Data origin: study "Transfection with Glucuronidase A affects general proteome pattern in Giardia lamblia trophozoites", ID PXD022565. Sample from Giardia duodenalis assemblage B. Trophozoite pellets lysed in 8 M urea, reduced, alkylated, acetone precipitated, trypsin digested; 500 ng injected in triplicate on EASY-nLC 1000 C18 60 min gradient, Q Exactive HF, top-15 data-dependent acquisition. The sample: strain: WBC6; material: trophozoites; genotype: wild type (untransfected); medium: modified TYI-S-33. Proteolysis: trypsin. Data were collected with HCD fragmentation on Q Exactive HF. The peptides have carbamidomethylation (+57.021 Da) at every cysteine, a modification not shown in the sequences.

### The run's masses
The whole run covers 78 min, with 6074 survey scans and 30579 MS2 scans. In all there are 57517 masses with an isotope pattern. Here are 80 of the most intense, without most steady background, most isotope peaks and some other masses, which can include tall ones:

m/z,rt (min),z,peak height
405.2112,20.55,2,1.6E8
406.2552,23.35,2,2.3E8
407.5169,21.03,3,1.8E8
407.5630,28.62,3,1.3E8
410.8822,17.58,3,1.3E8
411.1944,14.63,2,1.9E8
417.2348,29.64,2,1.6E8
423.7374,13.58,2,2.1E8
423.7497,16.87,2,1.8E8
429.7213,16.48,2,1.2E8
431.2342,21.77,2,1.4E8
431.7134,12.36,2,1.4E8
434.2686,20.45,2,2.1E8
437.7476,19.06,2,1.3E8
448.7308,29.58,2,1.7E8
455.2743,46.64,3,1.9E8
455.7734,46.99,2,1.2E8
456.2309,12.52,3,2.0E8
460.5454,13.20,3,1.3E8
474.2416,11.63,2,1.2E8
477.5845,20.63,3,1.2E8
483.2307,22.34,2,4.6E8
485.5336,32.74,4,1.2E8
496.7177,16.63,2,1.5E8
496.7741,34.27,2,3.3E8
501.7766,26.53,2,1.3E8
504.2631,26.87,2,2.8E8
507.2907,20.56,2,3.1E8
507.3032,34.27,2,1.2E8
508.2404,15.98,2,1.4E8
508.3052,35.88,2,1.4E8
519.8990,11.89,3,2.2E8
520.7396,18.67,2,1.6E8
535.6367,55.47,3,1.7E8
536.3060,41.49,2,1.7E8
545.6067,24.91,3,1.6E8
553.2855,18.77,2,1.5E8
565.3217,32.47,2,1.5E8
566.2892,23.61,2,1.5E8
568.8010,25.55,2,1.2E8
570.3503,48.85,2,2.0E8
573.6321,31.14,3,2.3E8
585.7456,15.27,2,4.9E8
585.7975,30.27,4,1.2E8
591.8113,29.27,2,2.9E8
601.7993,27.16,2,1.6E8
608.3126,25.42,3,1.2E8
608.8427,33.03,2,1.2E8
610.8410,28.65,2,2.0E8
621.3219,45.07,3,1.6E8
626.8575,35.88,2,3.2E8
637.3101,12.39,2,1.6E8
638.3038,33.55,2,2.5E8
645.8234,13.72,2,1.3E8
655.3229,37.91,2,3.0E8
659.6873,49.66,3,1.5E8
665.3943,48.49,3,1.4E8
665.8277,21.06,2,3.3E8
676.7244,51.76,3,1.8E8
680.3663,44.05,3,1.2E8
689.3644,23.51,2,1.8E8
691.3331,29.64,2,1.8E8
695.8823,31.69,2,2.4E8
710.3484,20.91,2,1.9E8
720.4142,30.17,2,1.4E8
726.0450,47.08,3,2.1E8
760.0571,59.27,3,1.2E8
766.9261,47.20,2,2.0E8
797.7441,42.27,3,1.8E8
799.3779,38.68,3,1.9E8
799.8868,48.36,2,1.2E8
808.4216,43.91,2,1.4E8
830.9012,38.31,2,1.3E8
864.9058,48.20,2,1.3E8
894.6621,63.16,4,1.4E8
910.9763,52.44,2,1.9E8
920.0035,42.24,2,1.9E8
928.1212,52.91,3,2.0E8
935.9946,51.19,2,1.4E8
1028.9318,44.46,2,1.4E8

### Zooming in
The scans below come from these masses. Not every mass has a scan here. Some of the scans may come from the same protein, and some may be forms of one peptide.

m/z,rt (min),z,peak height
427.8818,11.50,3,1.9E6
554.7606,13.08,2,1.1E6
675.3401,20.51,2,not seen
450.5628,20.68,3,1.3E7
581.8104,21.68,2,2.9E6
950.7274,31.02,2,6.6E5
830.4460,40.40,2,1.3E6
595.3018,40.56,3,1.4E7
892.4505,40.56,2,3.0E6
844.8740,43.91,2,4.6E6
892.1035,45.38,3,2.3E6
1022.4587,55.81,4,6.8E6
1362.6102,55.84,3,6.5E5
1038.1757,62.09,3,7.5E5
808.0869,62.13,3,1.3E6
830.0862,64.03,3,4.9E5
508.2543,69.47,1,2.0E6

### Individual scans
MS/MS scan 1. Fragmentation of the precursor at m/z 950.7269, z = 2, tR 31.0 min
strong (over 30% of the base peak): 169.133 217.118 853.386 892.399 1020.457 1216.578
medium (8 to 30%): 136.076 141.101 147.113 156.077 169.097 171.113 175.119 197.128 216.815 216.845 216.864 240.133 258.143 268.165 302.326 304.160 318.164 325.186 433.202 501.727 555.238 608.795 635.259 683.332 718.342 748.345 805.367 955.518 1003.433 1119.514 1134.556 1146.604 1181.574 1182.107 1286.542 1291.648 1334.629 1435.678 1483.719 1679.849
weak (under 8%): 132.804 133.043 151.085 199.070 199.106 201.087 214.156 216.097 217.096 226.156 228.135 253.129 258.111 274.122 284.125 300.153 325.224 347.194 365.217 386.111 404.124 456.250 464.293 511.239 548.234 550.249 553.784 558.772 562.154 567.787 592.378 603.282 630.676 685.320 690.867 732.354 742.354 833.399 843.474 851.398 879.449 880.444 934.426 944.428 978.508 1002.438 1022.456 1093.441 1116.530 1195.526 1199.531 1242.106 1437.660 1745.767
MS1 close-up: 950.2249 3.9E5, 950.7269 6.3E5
Peak assignments: none
Assignment: no confident match

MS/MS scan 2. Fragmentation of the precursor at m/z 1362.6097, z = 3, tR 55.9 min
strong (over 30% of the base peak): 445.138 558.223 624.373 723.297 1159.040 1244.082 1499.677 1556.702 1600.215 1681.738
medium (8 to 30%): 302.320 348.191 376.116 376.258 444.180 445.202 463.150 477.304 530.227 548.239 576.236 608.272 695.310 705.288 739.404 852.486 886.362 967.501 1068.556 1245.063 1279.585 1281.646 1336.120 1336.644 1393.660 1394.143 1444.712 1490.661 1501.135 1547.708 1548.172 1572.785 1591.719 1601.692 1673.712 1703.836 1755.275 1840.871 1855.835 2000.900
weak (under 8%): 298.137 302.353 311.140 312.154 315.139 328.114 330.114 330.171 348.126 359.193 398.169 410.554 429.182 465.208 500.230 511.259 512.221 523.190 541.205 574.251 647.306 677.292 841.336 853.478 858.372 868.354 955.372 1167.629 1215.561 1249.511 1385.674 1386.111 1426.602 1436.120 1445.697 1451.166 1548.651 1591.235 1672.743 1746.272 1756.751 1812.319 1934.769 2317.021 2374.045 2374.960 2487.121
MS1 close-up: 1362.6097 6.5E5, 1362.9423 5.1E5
Peak assignments:
internal FY: 311.140
internal PDD: 328.114
a(3): 348.126
internal SLF: 348.191
b(3): 376.116
y(3): 376.258
internal FYS: 398.169
b(4)-H2O: 445.138
b(4): 463.150
y(4): 477.304
a(5): 548.239
b(5)-H2O: 558.223
b(5): 576.236
y(5): 624.373
b(6)-H2O: 705.288
b(6): 723.297
y(6): 739.404
y(7): 852.486
a(7): 858.372
b(7)-H2O: 868.354
b(7): 886.362
b(8)-H2O: 955.372
y(8): 967.501
y(9): 1068.556
y(19)++: 1159.040
y(10): 1167.629
y(20)++: 1215.561
y(21)++: 1244.082
y(22)++: 1279.585
y(11): 1281.646
y(23)++: 1336.120
y(24)++: 1393.660
y(12): 1444.712
y(25)++: 1451.166
y(26)-H2O++: 1490.661
y(26)++: 1499.677
y(27)-H2O++: 1547.708
y(27)-NH3++: 1548.172
y(27)++: 1556.702
y(13): 1572.785
y(28)-H2O++: 1591.235
y(28)-NH3++: 1591.719
y(28)++: 1600.215
y(29)-H2O++: 1672.743
b(29)++: 1673.712
y(29)++: 1681.738
y(14): 1703.836
y(30)-H2O++: 1746.272
y(30)++: 1755.275
y(15): 1840.871
y(16): 2000.900
y(19): 2317.021
y(21): 2487.121
Assignment: DMESLFYSNPDDLAGLGCVCHMQYNVTDIDFTTKK as its M+1 isotope (confident)

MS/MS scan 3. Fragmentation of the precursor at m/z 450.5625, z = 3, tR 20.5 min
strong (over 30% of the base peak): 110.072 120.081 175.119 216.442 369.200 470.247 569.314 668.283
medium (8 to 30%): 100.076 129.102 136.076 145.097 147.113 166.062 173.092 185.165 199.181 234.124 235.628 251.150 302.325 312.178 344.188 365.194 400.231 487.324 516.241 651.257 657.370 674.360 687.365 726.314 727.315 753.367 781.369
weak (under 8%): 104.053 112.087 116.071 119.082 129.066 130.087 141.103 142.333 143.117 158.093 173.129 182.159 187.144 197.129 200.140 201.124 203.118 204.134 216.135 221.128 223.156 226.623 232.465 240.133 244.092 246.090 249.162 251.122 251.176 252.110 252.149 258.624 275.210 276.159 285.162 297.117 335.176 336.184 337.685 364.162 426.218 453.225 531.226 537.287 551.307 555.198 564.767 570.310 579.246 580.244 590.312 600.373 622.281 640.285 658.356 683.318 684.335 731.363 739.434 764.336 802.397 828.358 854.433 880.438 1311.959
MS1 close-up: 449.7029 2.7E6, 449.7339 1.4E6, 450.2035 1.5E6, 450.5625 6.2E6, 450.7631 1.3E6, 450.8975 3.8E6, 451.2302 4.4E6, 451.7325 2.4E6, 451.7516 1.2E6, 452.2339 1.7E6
Peak assignments:
imm. M: 104.053
imm. H: 110.072
imm. R-NH3: 112.087
y(1)-NH3: 158.093
internal VT-CO: 173.129
y(1): 175.119
internal VT: 201.124
a(2): 223.156
y(4)-H2O++: 226.623
y(4)++: 235.628
internal NM: 246.090
b(2): 251.150
internal HN: 252.110
y(5)-H2O++: 276.159
y(5)++: 285.162
y(2): 312.178
b(3): 365.194
y(3): 369.200
y(4)-NH3: 453.225
y(4): 470.247
y(5)-H2O: 551.307
y(5): 569.314
a(6): 640.285
b(6)-NH3: 651.257
b(6): 668.283
b(7)-NH3: 764.336
b(7): 781.369
b(8): 880.438
Assignment: IHNMDGLVTGHR (confident)

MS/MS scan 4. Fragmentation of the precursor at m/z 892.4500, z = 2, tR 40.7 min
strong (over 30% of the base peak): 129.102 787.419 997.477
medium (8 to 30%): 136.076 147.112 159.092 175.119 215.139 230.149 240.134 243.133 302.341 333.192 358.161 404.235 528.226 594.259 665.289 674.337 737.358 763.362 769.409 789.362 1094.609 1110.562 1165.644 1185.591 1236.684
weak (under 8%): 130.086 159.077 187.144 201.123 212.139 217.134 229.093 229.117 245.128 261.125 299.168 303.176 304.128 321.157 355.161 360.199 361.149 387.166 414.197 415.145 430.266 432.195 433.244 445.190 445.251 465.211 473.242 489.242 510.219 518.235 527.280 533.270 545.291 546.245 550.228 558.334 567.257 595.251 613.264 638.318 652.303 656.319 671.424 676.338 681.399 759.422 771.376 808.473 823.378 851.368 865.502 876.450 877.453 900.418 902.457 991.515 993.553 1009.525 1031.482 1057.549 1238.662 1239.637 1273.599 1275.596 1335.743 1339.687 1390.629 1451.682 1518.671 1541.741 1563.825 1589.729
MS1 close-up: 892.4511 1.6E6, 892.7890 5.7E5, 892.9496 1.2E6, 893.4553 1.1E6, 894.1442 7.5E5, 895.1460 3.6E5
Peak assignments:
y(1)-H2O: 129.102
y(1)-NH3: 130.086
imm. Y: 136.076
y(1): 147.112
imm. W: 159.092
internal TK-H2O: 212.139
a(2): 215.139
internal TK: 230.149
b(2): 243.133
internal PY: 261.125
y(2): 333.192
b(3): 358.161
internal EAW: 387.166
y(3): 404.235
internal STKI: 430.266
b(4): 445.190
internal PYGF: 465.211
b(5)-H2O: 528.226
y(4): 533.270
b(5): 546.245
internal PYGFE: 594.259
b(6)-H2O: 656.319
internal PYGFEA: 665.289
b(6): 674.337
y(6): 737.358
a(7): 759.422
b(7)-H2O: 769.409
y(13)++: 771.376
b(7): 787.419
y(7): 900.418
y(8): 997.477
y(9): 1110.562
y(10): 1238.662
y(11): 1339.687
b(13): 1451.682
y(13): 1541.741
Assignment: IEDSTKIPYGFEAWK (confident)

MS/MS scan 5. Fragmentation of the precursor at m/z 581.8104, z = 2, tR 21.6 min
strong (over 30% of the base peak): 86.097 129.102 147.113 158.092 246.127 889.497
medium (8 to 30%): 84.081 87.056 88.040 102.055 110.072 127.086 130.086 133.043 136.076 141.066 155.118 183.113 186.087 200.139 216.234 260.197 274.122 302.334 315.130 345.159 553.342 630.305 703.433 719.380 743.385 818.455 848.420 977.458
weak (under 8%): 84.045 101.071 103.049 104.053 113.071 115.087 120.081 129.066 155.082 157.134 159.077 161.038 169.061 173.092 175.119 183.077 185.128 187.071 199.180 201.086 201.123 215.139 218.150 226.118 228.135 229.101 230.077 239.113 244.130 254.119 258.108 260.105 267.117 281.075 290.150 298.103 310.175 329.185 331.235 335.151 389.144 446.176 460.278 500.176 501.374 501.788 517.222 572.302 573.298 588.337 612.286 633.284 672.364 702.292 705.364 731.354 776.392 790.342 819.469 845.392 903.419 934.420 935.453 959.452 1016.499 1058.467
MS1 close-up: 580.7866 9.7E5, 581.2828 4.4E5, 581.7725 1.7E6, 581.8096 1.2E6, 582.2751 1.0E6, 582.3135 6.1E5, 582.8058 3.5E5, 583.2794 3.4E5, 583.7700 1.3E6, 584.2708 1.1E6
Peak assignments:
imm. K-NH3: 84.081
imm. L/I: 86.097
imm. D: 88.040
y(1)-H2O: 129.102
y(1)-NH3: 130.086
a(1): 133.043
y(1): 147.113
a(2): 246.127
y(2): 260.197
b(2): 274.122
b(3): 345.159
y(4): 501.374
y(9)++: 501.788
parent-NH3++: 573.298
y(6): 703.433
b(7): 790.342
y(7): 818.455
y(8): 889.497
b(8): 903.419
b(9): 1016.499
Assignment: CLADSDKIIK (confident)
Looks chimeric with: NAEEMQELAK (2+, m/z 581.77): b(2) 186.087, y(2) 218.150, b(3) 315.130, y(3) 331.235, y(4) 460.278, y(5) 588.337, y(7) 848.420, y(8) 977.458

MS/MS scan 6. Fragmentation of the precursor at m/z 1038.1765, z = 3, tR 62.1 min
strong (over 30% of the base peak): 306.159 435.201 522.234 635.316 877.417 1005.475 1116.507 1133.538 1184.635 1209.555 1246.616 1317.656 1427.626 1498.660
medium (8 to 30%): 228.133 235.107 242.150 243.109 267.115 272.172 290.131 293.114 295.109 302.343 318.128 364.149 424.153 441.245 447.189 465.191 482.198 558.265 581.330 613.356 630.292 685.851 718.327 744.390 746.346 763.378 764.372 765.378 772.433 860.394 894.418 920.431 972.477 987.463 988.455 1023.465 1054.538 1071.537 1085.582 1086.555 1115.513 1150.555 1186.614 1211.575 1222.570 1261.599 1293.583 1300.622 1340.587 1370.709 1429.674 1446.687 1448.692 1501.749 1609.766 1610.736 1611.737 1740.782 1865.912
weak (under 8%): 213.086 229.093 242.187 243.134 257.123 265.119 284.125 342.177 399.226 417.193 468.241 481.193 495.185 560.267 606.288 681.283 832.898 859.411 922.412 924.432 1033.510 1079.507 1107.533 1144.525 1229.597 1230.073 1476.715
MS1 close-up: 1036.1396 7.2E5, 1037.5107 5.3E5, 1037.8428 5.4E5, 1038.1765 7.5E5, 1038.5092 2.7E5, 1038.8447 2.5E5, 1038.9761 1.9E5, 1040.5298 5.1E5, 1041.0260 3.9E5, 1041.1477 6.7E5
Peak assignments:
internal NL: 228.133
internal NN: 229.093
internal LQ: 242.150
b(2): 242.187
internal QN: 243.109
internal EL: 243.134
internal QQ: 257.123
internal YE-CO: 265.119
internal MY-CO: 267.115
internal WM-CO: 290.131
internal YE: 293.114
internal MY: 295.109
y(2): 306.159
internal WM: 318.128
internal NNL: 342.177
internal YEA: 364.149
y(3)-H2O: 417.193
internal MYE: 424.153
y(3): 435.201
internal NNLV: 441.245
internal WMY: 481.193
y(4): 522.234
y(9)-H2O++: 558.265
b(5): 613.356
y(5): 635.316
b(11)++: 685.851
b(6): 744.390
y(6)-NH3: 746.346
y(6): 763.378
b(13)++: 832.898
y(7)-H2O: 859.411
y(7)-NH3: 860.394
y(7): 877.417
b(15)-NH3++: 924.432
b(8): 972.477
y(8)-H2O: 987.463
y(8)-NH3: 988.455
y(8): 1005.475
b(9): 1085.582
y(9)-H2O: 1115.513
y(9)-NH3: 1116.507
y(9): 1133.538
b(10): 1184.635
y(10)-NH3: 1229.597
b(20)-NH3++: 1230.073
y(10): 1246.616
y(11)-NH3: 1300.622
y(11): 1317.656
b(11): 1370.709
y(12)-NH3: 1429.674
y(12): 1446.687
b(12): 1501.749
y(13): 1609.766
y(14): 1740.782
Assignment: LKELEMNNLVWMYEALQQNQLSEMR as its M+2 isotope (confident)

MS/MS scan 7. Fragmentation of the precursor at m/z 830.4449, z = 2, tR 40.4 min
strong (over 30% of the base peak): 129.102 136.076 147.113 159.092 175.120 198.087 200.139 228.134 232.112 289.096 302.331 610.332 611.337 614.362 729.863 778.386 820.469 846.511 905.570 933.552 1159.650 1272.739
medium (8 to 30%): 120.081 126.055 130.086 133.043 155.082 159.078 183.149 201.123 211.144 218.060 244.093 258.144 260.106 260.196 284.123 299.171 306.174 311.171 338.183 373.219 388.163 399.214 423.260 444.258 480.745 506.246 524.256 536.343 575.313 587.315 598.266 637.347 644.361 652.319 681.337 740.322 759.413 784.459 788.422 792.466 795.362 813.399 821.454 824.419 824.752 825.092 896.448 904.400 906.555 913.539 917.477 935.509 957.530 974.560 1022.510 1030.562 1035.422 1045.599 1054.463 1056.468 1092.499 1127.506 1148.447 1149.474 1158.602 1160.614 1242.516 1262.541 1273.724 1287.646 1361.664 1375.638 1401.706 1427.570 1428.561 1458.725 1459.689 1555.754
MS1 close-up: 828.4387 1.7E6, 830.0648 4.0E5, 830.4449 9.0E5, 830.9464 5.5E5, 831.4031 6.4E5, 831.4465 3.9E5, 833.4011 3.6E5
Peak assignments:
y(1)-H2O: 129.102
y(1)-NH3: 130.086
imm. C(cam): 133.043
imm. Y: 136.076
y(1): 147.113
b(2): 218.060
y(2): 260.196
b(3): 289.096
internal LNA: 299.171
internal PNV: 311.171
b(4): 388.163
y(3): 423.260
y(4): 536.343
internal PNVLY: 587.315
b(6)-NH3: 598.266
parent-H2O++: 821.454
y(7): 846.511
y(8)-NH3: 957.530
y(8): 974.560
y(9): 1045.599
y(10): 1159.650
y(11): 1272.739
Assignment: GCAVLNAQPNVLYIK (confident)
Looks chimeric with: CVNEQLENVASEIR (2+, m/z 830.90): y(1) 175.120, b(2) 260.106, y(5) 575.313, y(7) 788.422, y(10) 1158.602, y(11) 1287.646

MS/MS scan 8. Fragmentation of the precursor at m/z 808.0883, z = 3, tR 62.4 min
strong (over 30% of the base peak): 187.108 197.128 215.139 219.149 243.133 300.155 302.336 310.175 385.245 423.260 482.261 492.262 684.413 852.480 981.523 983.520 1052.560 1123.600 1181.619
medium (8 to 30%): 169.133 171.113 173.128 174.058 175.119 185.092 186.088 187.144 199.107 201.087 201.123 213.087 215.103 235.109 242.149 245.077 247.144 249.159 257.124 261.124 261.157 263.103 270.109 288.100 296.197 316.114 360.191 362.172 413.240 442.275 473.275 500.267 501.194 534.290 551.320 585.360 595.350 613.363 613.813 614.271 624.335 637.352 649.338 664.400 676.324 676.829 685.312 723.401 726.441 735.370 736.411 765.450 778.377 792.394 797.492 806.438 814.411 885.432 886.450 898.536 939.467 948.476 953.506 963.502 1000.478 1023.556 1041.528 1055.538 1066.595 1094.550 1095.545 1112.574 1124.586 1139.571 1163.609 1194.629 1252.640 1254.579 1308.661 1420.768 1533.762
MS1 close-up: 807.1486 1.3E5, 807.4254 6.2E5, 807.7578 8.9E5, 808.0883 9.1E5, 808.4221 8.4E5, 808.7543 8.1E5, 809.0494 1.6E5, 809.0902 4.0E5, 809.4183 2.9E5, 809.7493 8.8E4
Peak assignments:
a(2): 215.139
b(2): 243.133
internal ANA: 257.124
b(3): 300.155
y(2): 310.175
internal ADE: 316.114
a(4): 385.245
b(4): 413.240
y(3): 423.260
b(5)-H2O: 482.261
b(5): 500.267
y(4)-NH3: 534.290
y(4): 551.320
a(6): 585.360
b(6)-H2O: 595.350
b(6): 613.363
y(5): 664.400
b(7): 726.441
y(6): 765.450
y(7): 852.480
y(8)-H2O: 963.502
y(8): 981.523
b(10): 1041.528
y(9): 1052.560
b(11): 1112.574
y(10): 1123.600
y(11): 1194.629
y(12): 1308.661
Assignment: LEGISILADEANAAAESTLQLYK as its M+2 isotope (confident)

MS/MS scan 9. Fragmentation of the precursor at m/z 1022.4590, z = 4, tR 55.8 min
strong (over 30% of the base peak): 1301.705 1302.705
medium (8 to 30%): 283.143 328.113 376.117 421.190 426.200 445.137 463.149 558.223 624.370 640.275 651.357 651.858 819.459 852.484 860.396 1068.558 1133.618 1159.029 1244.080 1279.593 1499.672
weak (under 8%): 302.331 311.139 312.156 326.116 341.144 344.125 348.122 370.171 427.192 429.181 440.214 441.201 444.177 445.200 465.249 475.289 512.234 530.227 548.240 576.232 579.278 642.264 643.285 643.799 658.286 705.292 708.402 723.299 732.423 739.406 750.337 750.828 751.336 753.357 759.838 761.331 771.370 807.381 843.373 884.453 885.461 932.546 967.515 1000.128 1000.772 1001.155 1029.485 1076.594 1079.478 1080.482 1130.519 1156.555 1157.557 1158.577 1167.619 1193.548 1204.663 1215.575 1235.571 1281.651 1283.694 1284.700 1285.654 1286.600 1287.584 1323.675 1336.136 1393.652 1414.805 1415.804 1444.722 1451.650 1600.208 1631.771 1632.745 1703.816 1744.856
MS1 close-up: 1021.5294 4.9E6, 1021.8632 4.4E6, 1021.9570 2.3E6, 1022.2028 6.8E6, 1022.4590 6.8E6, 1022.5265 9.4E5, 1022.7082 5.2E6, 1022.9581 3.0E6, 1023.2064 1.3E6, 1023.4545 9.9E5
Peak assignments:
internal PDD: 328.113
a(3): 348.122
b(3): 376.117
internal PDDL: 441.201
b(4)-H2O: 445.137
b(4): 463.149
internal PDDLA: 512.234
a(5): 548.240
b(5)-H2O: 558.223
b(5): 576.232
y(5): 624.370
b(6)-H2O: 705.292
b(6): 723.299
y(6): 739.406
y(7): 852.484
y(8): 967.515
y(26)+++: 1000.128
y(9): 1068.558
y(18)++: 1130.519
y(19)++: 1159.029
y(10): 1167.619
y(20)++: 1215.575
y(21)-NH3++: 1235.571
y(21)++: 1244.080
y(22)++: 1279.593
y(11): 1281.651
y(23)++: 1336.136
y(24)++: 1393.652
y(12): 1444.722
y(26)++: 1499.672
y(28)++: 1600.208
y(14): 1703.816
Assignment: DMESLFYSNPDDLAGLGCVCHMQYNVTDIDFTTKK as its M+2 isotope (probable)

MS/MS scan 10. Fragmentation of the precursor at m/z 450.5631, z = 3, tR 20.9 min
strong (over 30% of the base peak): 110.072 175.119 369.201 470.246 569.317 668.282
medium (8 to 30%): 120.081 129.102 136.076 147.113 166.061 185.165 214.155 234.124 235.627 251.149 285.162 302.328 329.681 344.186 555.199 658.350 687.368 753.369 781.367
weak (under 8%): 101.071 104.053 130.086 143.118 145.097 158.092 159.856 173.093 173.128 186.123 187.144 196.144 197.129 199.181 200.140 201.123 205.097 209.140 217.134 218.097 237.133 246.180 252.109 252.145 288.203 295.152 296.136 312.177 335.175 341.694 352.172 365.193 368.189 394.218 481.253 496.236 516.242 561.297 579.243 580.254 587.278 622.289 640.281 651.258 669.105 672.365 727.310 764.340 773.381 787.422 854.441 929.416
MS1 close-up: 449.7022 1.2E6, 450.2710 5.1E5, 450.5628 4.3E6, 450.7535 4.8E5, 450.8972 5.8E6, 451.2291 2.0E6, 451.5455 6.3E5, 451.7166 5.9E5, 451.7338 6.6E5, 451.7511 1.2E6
The same precursor as scan 3 and at about the same time. The peaks in common include that scan's b(7), y(1), y(2), y(3), y(4), y(4)++, y(5) and y(5)++.
Peak assignments:
imm. M: 104.053
imm. H: 110.072
y(1)-NH3: 158.092
internal VT-CO: 173.128
y(1): 175.119
internal VT: 201.123
y(4)++: 235.627
b(2): 251.149
internal HN: 252.109
y(5)++: 285.162
y(2)-NH3: 295.152
internal TGH: 296.136
y(2): 312.177
y(3)-NH3: 352.172
b(3): 365.193
y(3): 369.201
y(4): 470.246
b(4): 496.236
y(5): 569.317
b(6)-NH3: 651.258
b(6): 668.282
a(7): 753.369
b(7)-NH3: 764.340
b(7): 781.367
y(8): 854.441
Assignment: IHNMDGLVTGHR (confident)

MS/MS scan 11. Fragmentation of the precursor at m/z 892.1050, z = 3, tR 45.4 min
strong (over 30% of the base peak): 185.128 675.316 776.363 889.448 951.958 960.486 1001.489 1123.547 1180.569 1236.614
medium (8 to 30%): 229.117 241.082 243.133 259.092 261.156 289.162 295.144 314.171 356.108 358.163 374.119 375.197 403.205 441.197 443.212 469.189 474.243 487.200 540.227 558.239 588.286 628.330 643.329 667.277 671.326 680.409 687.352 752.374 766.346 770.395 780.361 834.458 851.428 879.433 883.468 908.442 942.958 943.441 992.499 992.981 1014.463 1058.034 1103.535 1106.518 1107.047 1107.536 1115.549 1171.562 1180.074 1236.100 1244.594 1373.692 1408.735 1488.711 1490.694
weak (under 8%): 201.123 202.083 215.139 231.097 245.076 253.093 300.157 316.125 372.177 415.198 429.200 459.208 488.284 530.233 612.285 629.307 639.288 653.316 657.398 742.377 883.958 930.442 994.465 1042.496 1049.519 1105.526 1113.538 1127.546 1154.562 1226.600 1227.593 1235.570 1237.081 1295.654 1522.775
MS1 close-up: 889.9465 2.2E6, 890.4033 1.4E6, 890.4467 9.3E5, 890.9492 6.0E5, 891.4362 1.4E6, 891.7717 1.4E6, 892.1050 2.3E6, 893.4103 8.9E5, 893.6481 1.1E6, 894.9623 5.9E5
Peak assignments: none
Assignment: no peptide assigned

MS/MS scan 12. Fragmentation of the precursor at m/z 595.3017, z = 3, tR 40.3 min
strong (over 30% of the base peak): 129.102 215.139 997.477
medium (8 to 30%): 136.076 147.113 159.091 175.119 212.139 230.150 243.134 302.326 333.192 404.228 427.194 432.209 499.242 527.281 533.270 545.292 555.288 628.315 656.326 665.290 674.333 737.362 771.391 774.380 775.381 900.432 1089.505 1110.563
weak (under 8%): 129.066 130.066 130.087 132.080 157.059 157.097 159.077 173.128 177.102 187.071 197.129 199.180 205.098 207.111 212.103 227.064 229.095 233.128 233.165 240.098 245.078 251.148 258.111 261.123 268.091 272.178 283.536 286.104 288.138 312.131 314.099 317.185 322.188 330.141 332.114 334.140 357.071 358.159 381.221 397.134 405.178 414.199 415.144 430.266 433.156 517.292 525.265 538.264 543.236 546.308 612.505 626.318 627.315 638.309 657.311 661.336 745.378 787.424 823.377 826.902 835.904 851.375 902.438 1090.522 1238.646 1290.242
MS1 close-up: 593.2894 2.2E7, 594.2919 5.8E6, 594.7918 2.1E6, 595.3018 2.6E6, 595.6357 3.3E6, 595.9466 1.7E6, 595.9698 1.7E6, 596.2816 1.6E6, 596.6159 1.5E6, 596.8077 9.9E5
Same neutral mass as scan 4, in a different charge state and at about the same time. Shared peaks include scan 4's y(3), y(4), y(6), y(7), y(8), y(9), y(10) and y(13)++.
Peak assignments:
y(1)-H2O: 129.102
y(1)-NH3: 130.087
imm. Y: 136.076
y(1): 147.113
imm. W: 159.091
internal GF-CO: 177.102
internal GF: 205.098
internal TK-H2O: 212.139
a(2): 215.139
internal ED-H2O: 227.064
internal TK: 230.150
internal PY-CO: 233.128
b(2): 243.134
internal ED: 245.078
internal PY: 261.123
internal STK: 317.185
y(2): 333.192
internal GFE: 334.140
b(3): 358.159
y(3): 404.228
internal GFEA: 405.178
internal STKI: 430.266
internal DSTK: 432.209
internal EDST: 433.156
y(8)++: 499.242
y(4): 533.270
b(11)++: 626.318
b(6)-H2O: 656.326
b(6)-NH3: 657.311
internal PYGFEA: 665.290
b(6): 674.333
y(6): 737.362
y(13)++: 771.391
b(7): 787.424
y(14)-H2O++: 826.902
y(14)++: 835.904
y(7): 900.432
y(8): 997.477
y(9): 1110.563
y(10): 1238.646
Assignment: IEDSTKIPYGFEAWK (confident)

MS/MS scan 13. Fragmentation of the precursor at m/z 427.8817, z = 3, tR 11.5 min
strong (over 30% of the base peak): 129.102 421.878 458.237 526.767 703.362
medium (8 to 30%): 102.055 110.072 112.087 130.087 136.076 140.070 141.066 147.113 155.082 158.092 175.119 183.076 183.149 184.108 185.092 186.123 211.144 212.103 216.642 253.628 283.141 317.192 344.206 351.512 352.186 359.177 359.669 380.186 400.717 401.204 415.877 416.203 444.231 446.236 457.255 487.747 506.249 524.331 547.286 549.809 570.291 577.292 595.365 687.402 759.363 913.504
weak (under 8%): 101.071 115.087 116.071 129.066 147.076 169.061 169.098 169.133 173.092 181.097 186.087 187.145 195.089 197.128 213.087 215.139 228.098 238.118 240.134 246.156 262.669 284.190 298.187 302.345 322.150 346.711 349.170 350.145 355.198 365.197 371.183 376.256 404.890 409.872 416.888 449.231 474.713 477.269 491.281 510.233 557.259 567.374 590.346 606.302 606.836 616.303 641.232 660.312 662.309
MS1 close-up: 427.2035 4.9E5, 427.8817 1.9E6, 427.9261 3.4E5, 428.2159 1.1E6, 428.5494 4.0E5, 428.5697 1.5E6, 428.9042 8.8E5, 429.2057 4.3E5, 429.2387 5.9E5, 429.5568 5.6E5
Peak assignments:
a(1): 101.071
imm. E: 102.055
imm. H: 110.072
imm. R-NH3: 112.087
y(1)-NH3: 158.092
y(1): 175.119
b(2)-H2O: 212.103
b(2)-NH3: 213.087
y(2): 246.156
b(4)-NH3++: 253.628
y(3): 317.192
b(3)-NH3: 350.145
y(9)+++: 351.512
b(6)-H2O++: 359.177
b(6)-NH3++: 359.669
y(7)-H2O++: 371.183
y(7)++: 380.186
parent-H2O+++: 421.878
y(4): 446.236
y(8)-H2O++: 449.231
y(8)++: 458.237
b(8)-NH3++: 474.713
b(4)-NH3: 506.249
b(9)-NH3++: 510.233
y(9)++: 526.767
y(5): 547.286
y(10)++: 577.292
y(6): 662.309
y(7): 759.363
Assignment: QTHRPDTEAAR (confident)
Looks chimeric with: ANGKPLPEKSDK (3+, m/z 428.57): y(1) 147.113, b(2) 186.087, y(3) 349.170, y(4) 477.269, y(6) 703.362, y(8) 913.504

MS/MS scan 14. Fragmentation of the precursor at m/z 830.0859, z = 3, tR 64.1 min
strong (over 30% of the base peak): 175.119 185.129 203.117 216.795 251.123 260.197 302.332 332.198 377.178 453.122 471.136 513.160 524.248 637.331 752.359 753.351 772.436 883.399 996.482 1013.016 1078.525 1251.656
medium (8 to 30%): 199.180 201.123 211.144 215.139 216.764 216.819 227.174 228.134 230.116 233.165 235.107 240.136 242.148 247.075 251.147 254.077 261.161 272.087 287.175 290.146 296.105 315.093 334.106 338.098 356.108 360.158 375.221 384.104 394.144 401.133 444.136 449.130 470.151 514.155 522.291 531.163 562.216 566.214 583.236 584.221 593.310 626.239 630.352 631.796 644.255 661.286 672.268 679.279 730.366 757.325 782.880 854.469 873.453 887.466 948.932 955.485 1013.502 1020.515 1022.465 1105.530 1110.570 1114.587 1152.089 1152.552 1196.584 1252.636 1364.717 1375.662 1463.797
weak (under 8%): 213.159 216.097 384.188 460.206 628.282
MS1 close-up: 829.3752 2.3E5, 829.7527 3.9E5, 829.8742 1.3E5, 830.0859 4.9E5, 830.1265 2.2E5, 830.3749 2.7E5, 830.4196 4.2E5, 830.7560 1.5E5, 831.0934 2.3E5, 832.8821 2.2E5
Peak assignments:
b(2): 185.129
y(2): 260.197
b(3): 332.198
internal MDS: 334.106
internal DML: 360.158
y(3): 375.221
internal FMD: 394.144
internal MDSD: 449.130
y(4): 522.291
y(6): 772.436
y(14)++: 854.469
y(7): 887.466
y(16)++: 955.485
y(17)++: 1013.016
y(18)++: 1078.525
b(19)-H2O++: 1105.530
y(9): 1114.587
y(10): 1251.656
y(11): 1364.717
y(12): 1463.797
Assignment: ALFMDSDMLVLHNIDHIFDLK as its M+1 isotope (confident)

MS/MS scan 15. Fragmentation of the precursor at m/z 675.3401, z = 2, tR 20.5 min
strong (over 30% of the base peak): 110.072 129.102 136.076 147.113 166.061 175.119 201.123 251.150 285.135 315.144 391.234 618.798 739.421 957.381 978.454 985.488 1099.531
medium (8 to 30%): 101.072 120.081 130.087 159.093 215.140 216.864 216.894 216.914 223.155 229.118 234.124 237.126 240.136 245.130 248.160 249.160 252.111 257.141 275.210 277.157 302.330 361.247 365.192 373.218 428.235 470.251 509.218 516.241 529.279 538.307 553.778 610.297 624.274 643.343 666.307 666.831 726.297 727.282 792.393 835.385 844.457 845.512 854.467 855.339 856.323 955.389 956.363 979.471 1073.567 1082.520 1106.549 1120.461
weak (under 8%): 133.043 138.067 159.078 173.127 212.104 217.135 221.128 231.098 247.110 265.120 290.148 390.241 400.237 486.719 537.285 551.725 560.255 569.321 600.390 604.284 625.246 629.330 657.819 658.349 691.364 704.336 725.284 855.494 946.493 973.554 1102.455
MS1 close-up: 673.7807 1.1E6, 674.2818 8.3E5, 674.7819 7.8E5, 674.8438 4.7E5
Same neutral mass as scan 3, at another charge and at about the same time. The peaks in common include that scan's b(2), b(3), y(1), y(4) and y(5).
Peak assignments:
imm. H: 110.072
y(1): 175.119
a(2): 223.155
b(2): 251.150
b(3): 365.192
y(4): 470.251
y(5): 569.321
y(11)++: 618.798
parent-NH3++: 666.831
y(7): 739.421
y(9): 985.488
y(10): 1099.531
Assignment: IHNMDGLVTGHR (confident)

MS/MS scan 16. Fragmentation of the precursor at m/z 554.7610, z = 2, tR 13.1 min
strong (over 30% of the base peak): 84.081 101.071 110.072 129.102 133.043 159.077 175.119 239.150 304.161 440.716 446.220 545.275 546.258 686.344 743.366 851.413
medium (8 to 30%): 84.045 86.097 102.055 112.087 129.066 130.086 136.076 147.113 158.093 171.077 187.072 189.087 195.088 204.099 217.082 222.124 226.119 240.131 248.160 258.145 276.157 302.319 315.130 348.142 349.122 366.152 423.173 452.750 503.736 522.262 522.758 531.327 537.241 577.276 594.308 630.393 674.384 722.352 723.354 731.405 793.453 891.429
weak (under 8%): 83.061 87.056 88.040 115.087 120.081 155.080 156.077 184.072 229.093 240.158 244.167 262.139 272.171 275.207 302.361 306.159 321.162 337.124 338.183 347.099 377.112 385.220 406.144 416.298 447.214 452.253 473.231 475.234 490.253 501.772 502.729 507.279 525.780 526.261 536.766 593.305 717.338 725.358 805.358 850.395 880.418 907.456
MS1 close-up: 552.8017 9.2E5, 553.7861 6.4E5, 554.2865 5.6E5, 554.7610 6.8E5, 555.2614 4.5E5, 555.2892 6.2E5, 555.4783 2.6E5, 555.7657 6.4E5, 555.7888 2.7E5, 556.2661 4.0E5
Peak assignments:
imm. E-H2O: 84.045
imm. L/I: 86.097
a(1): 87.056
imm. D: 88.040
imm. E: 102.055
imm. H: 110.072
imm. R-NH3: 112.087
y(1)-NH3: 158.093
y(1): 175.119
b(2): 229.093
y(2): 304.161
b(3)-H2O: 348.142
b(3)-NH3: 349.122
b(3): 366.152
b(4)-NH3: 406.144
b(4): 423.173
y(8)++: 440.716
y(6): 686.344
y(7)-H2O: 725.358
y(7): 743.366
b(8): 805.358
y(8): 880.418
Assignment: NNHGPGLDER (confident)

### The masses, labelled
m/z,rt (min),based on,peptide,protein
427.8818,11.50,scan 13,QTHRPDTEAAR,-
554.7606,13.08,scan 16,NNHGPGLDER,-
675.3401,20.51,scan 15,IHNMDGLVTGHR,SSU ribosomal protein S12E (A0A132NWE1)
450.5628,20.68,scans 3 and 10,IHNMDGLVTGHR,SSU ribosomal protein S12E (A0A132NWE1)
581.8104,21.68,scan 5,CLADSDKIIK,SSU ribosomal protein S12E (A0A132NWE1)
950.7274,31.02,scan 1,unassigned,-
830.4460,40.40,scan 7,GCAVLNAQPNVLYIK,-
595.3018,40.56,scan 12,IEDSTKIPYGFEAWK,-
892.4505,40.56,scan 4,IEDSTKIPYGFEAWK,-
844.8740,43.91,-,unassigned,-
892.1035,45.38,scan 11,unassigned,-
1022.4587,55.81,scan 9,DMESLFYSNPDDLAGLGCVCHMQYNVTDIDFTTKK as its M+2 isotope,-
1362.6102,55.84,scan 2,DMESLFYSNPDDLAGLGCVCHMQYNVTDIDFTTKK as its M+1 isotope,-
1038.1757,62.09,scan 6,LKELEMNNLVWMYEALQQNQLSEMR as its M+2 isotope,-
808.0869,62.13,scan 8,LEGISILADEANAAAESTLQLYK as its M+2 isotope,-
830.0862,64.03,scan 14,ALFMDSDMLVLHNIDHIFDLK as its M+1 isotope,-
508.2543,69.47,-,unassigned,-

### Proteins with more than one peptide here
- Scans 3, 5, 10 and 15: 2 peptides of SSU ribosomal protein S12E (QR46_1622, A0A132NWE1). These scans cover residues 28-39 and 97-106 of its 136 residues.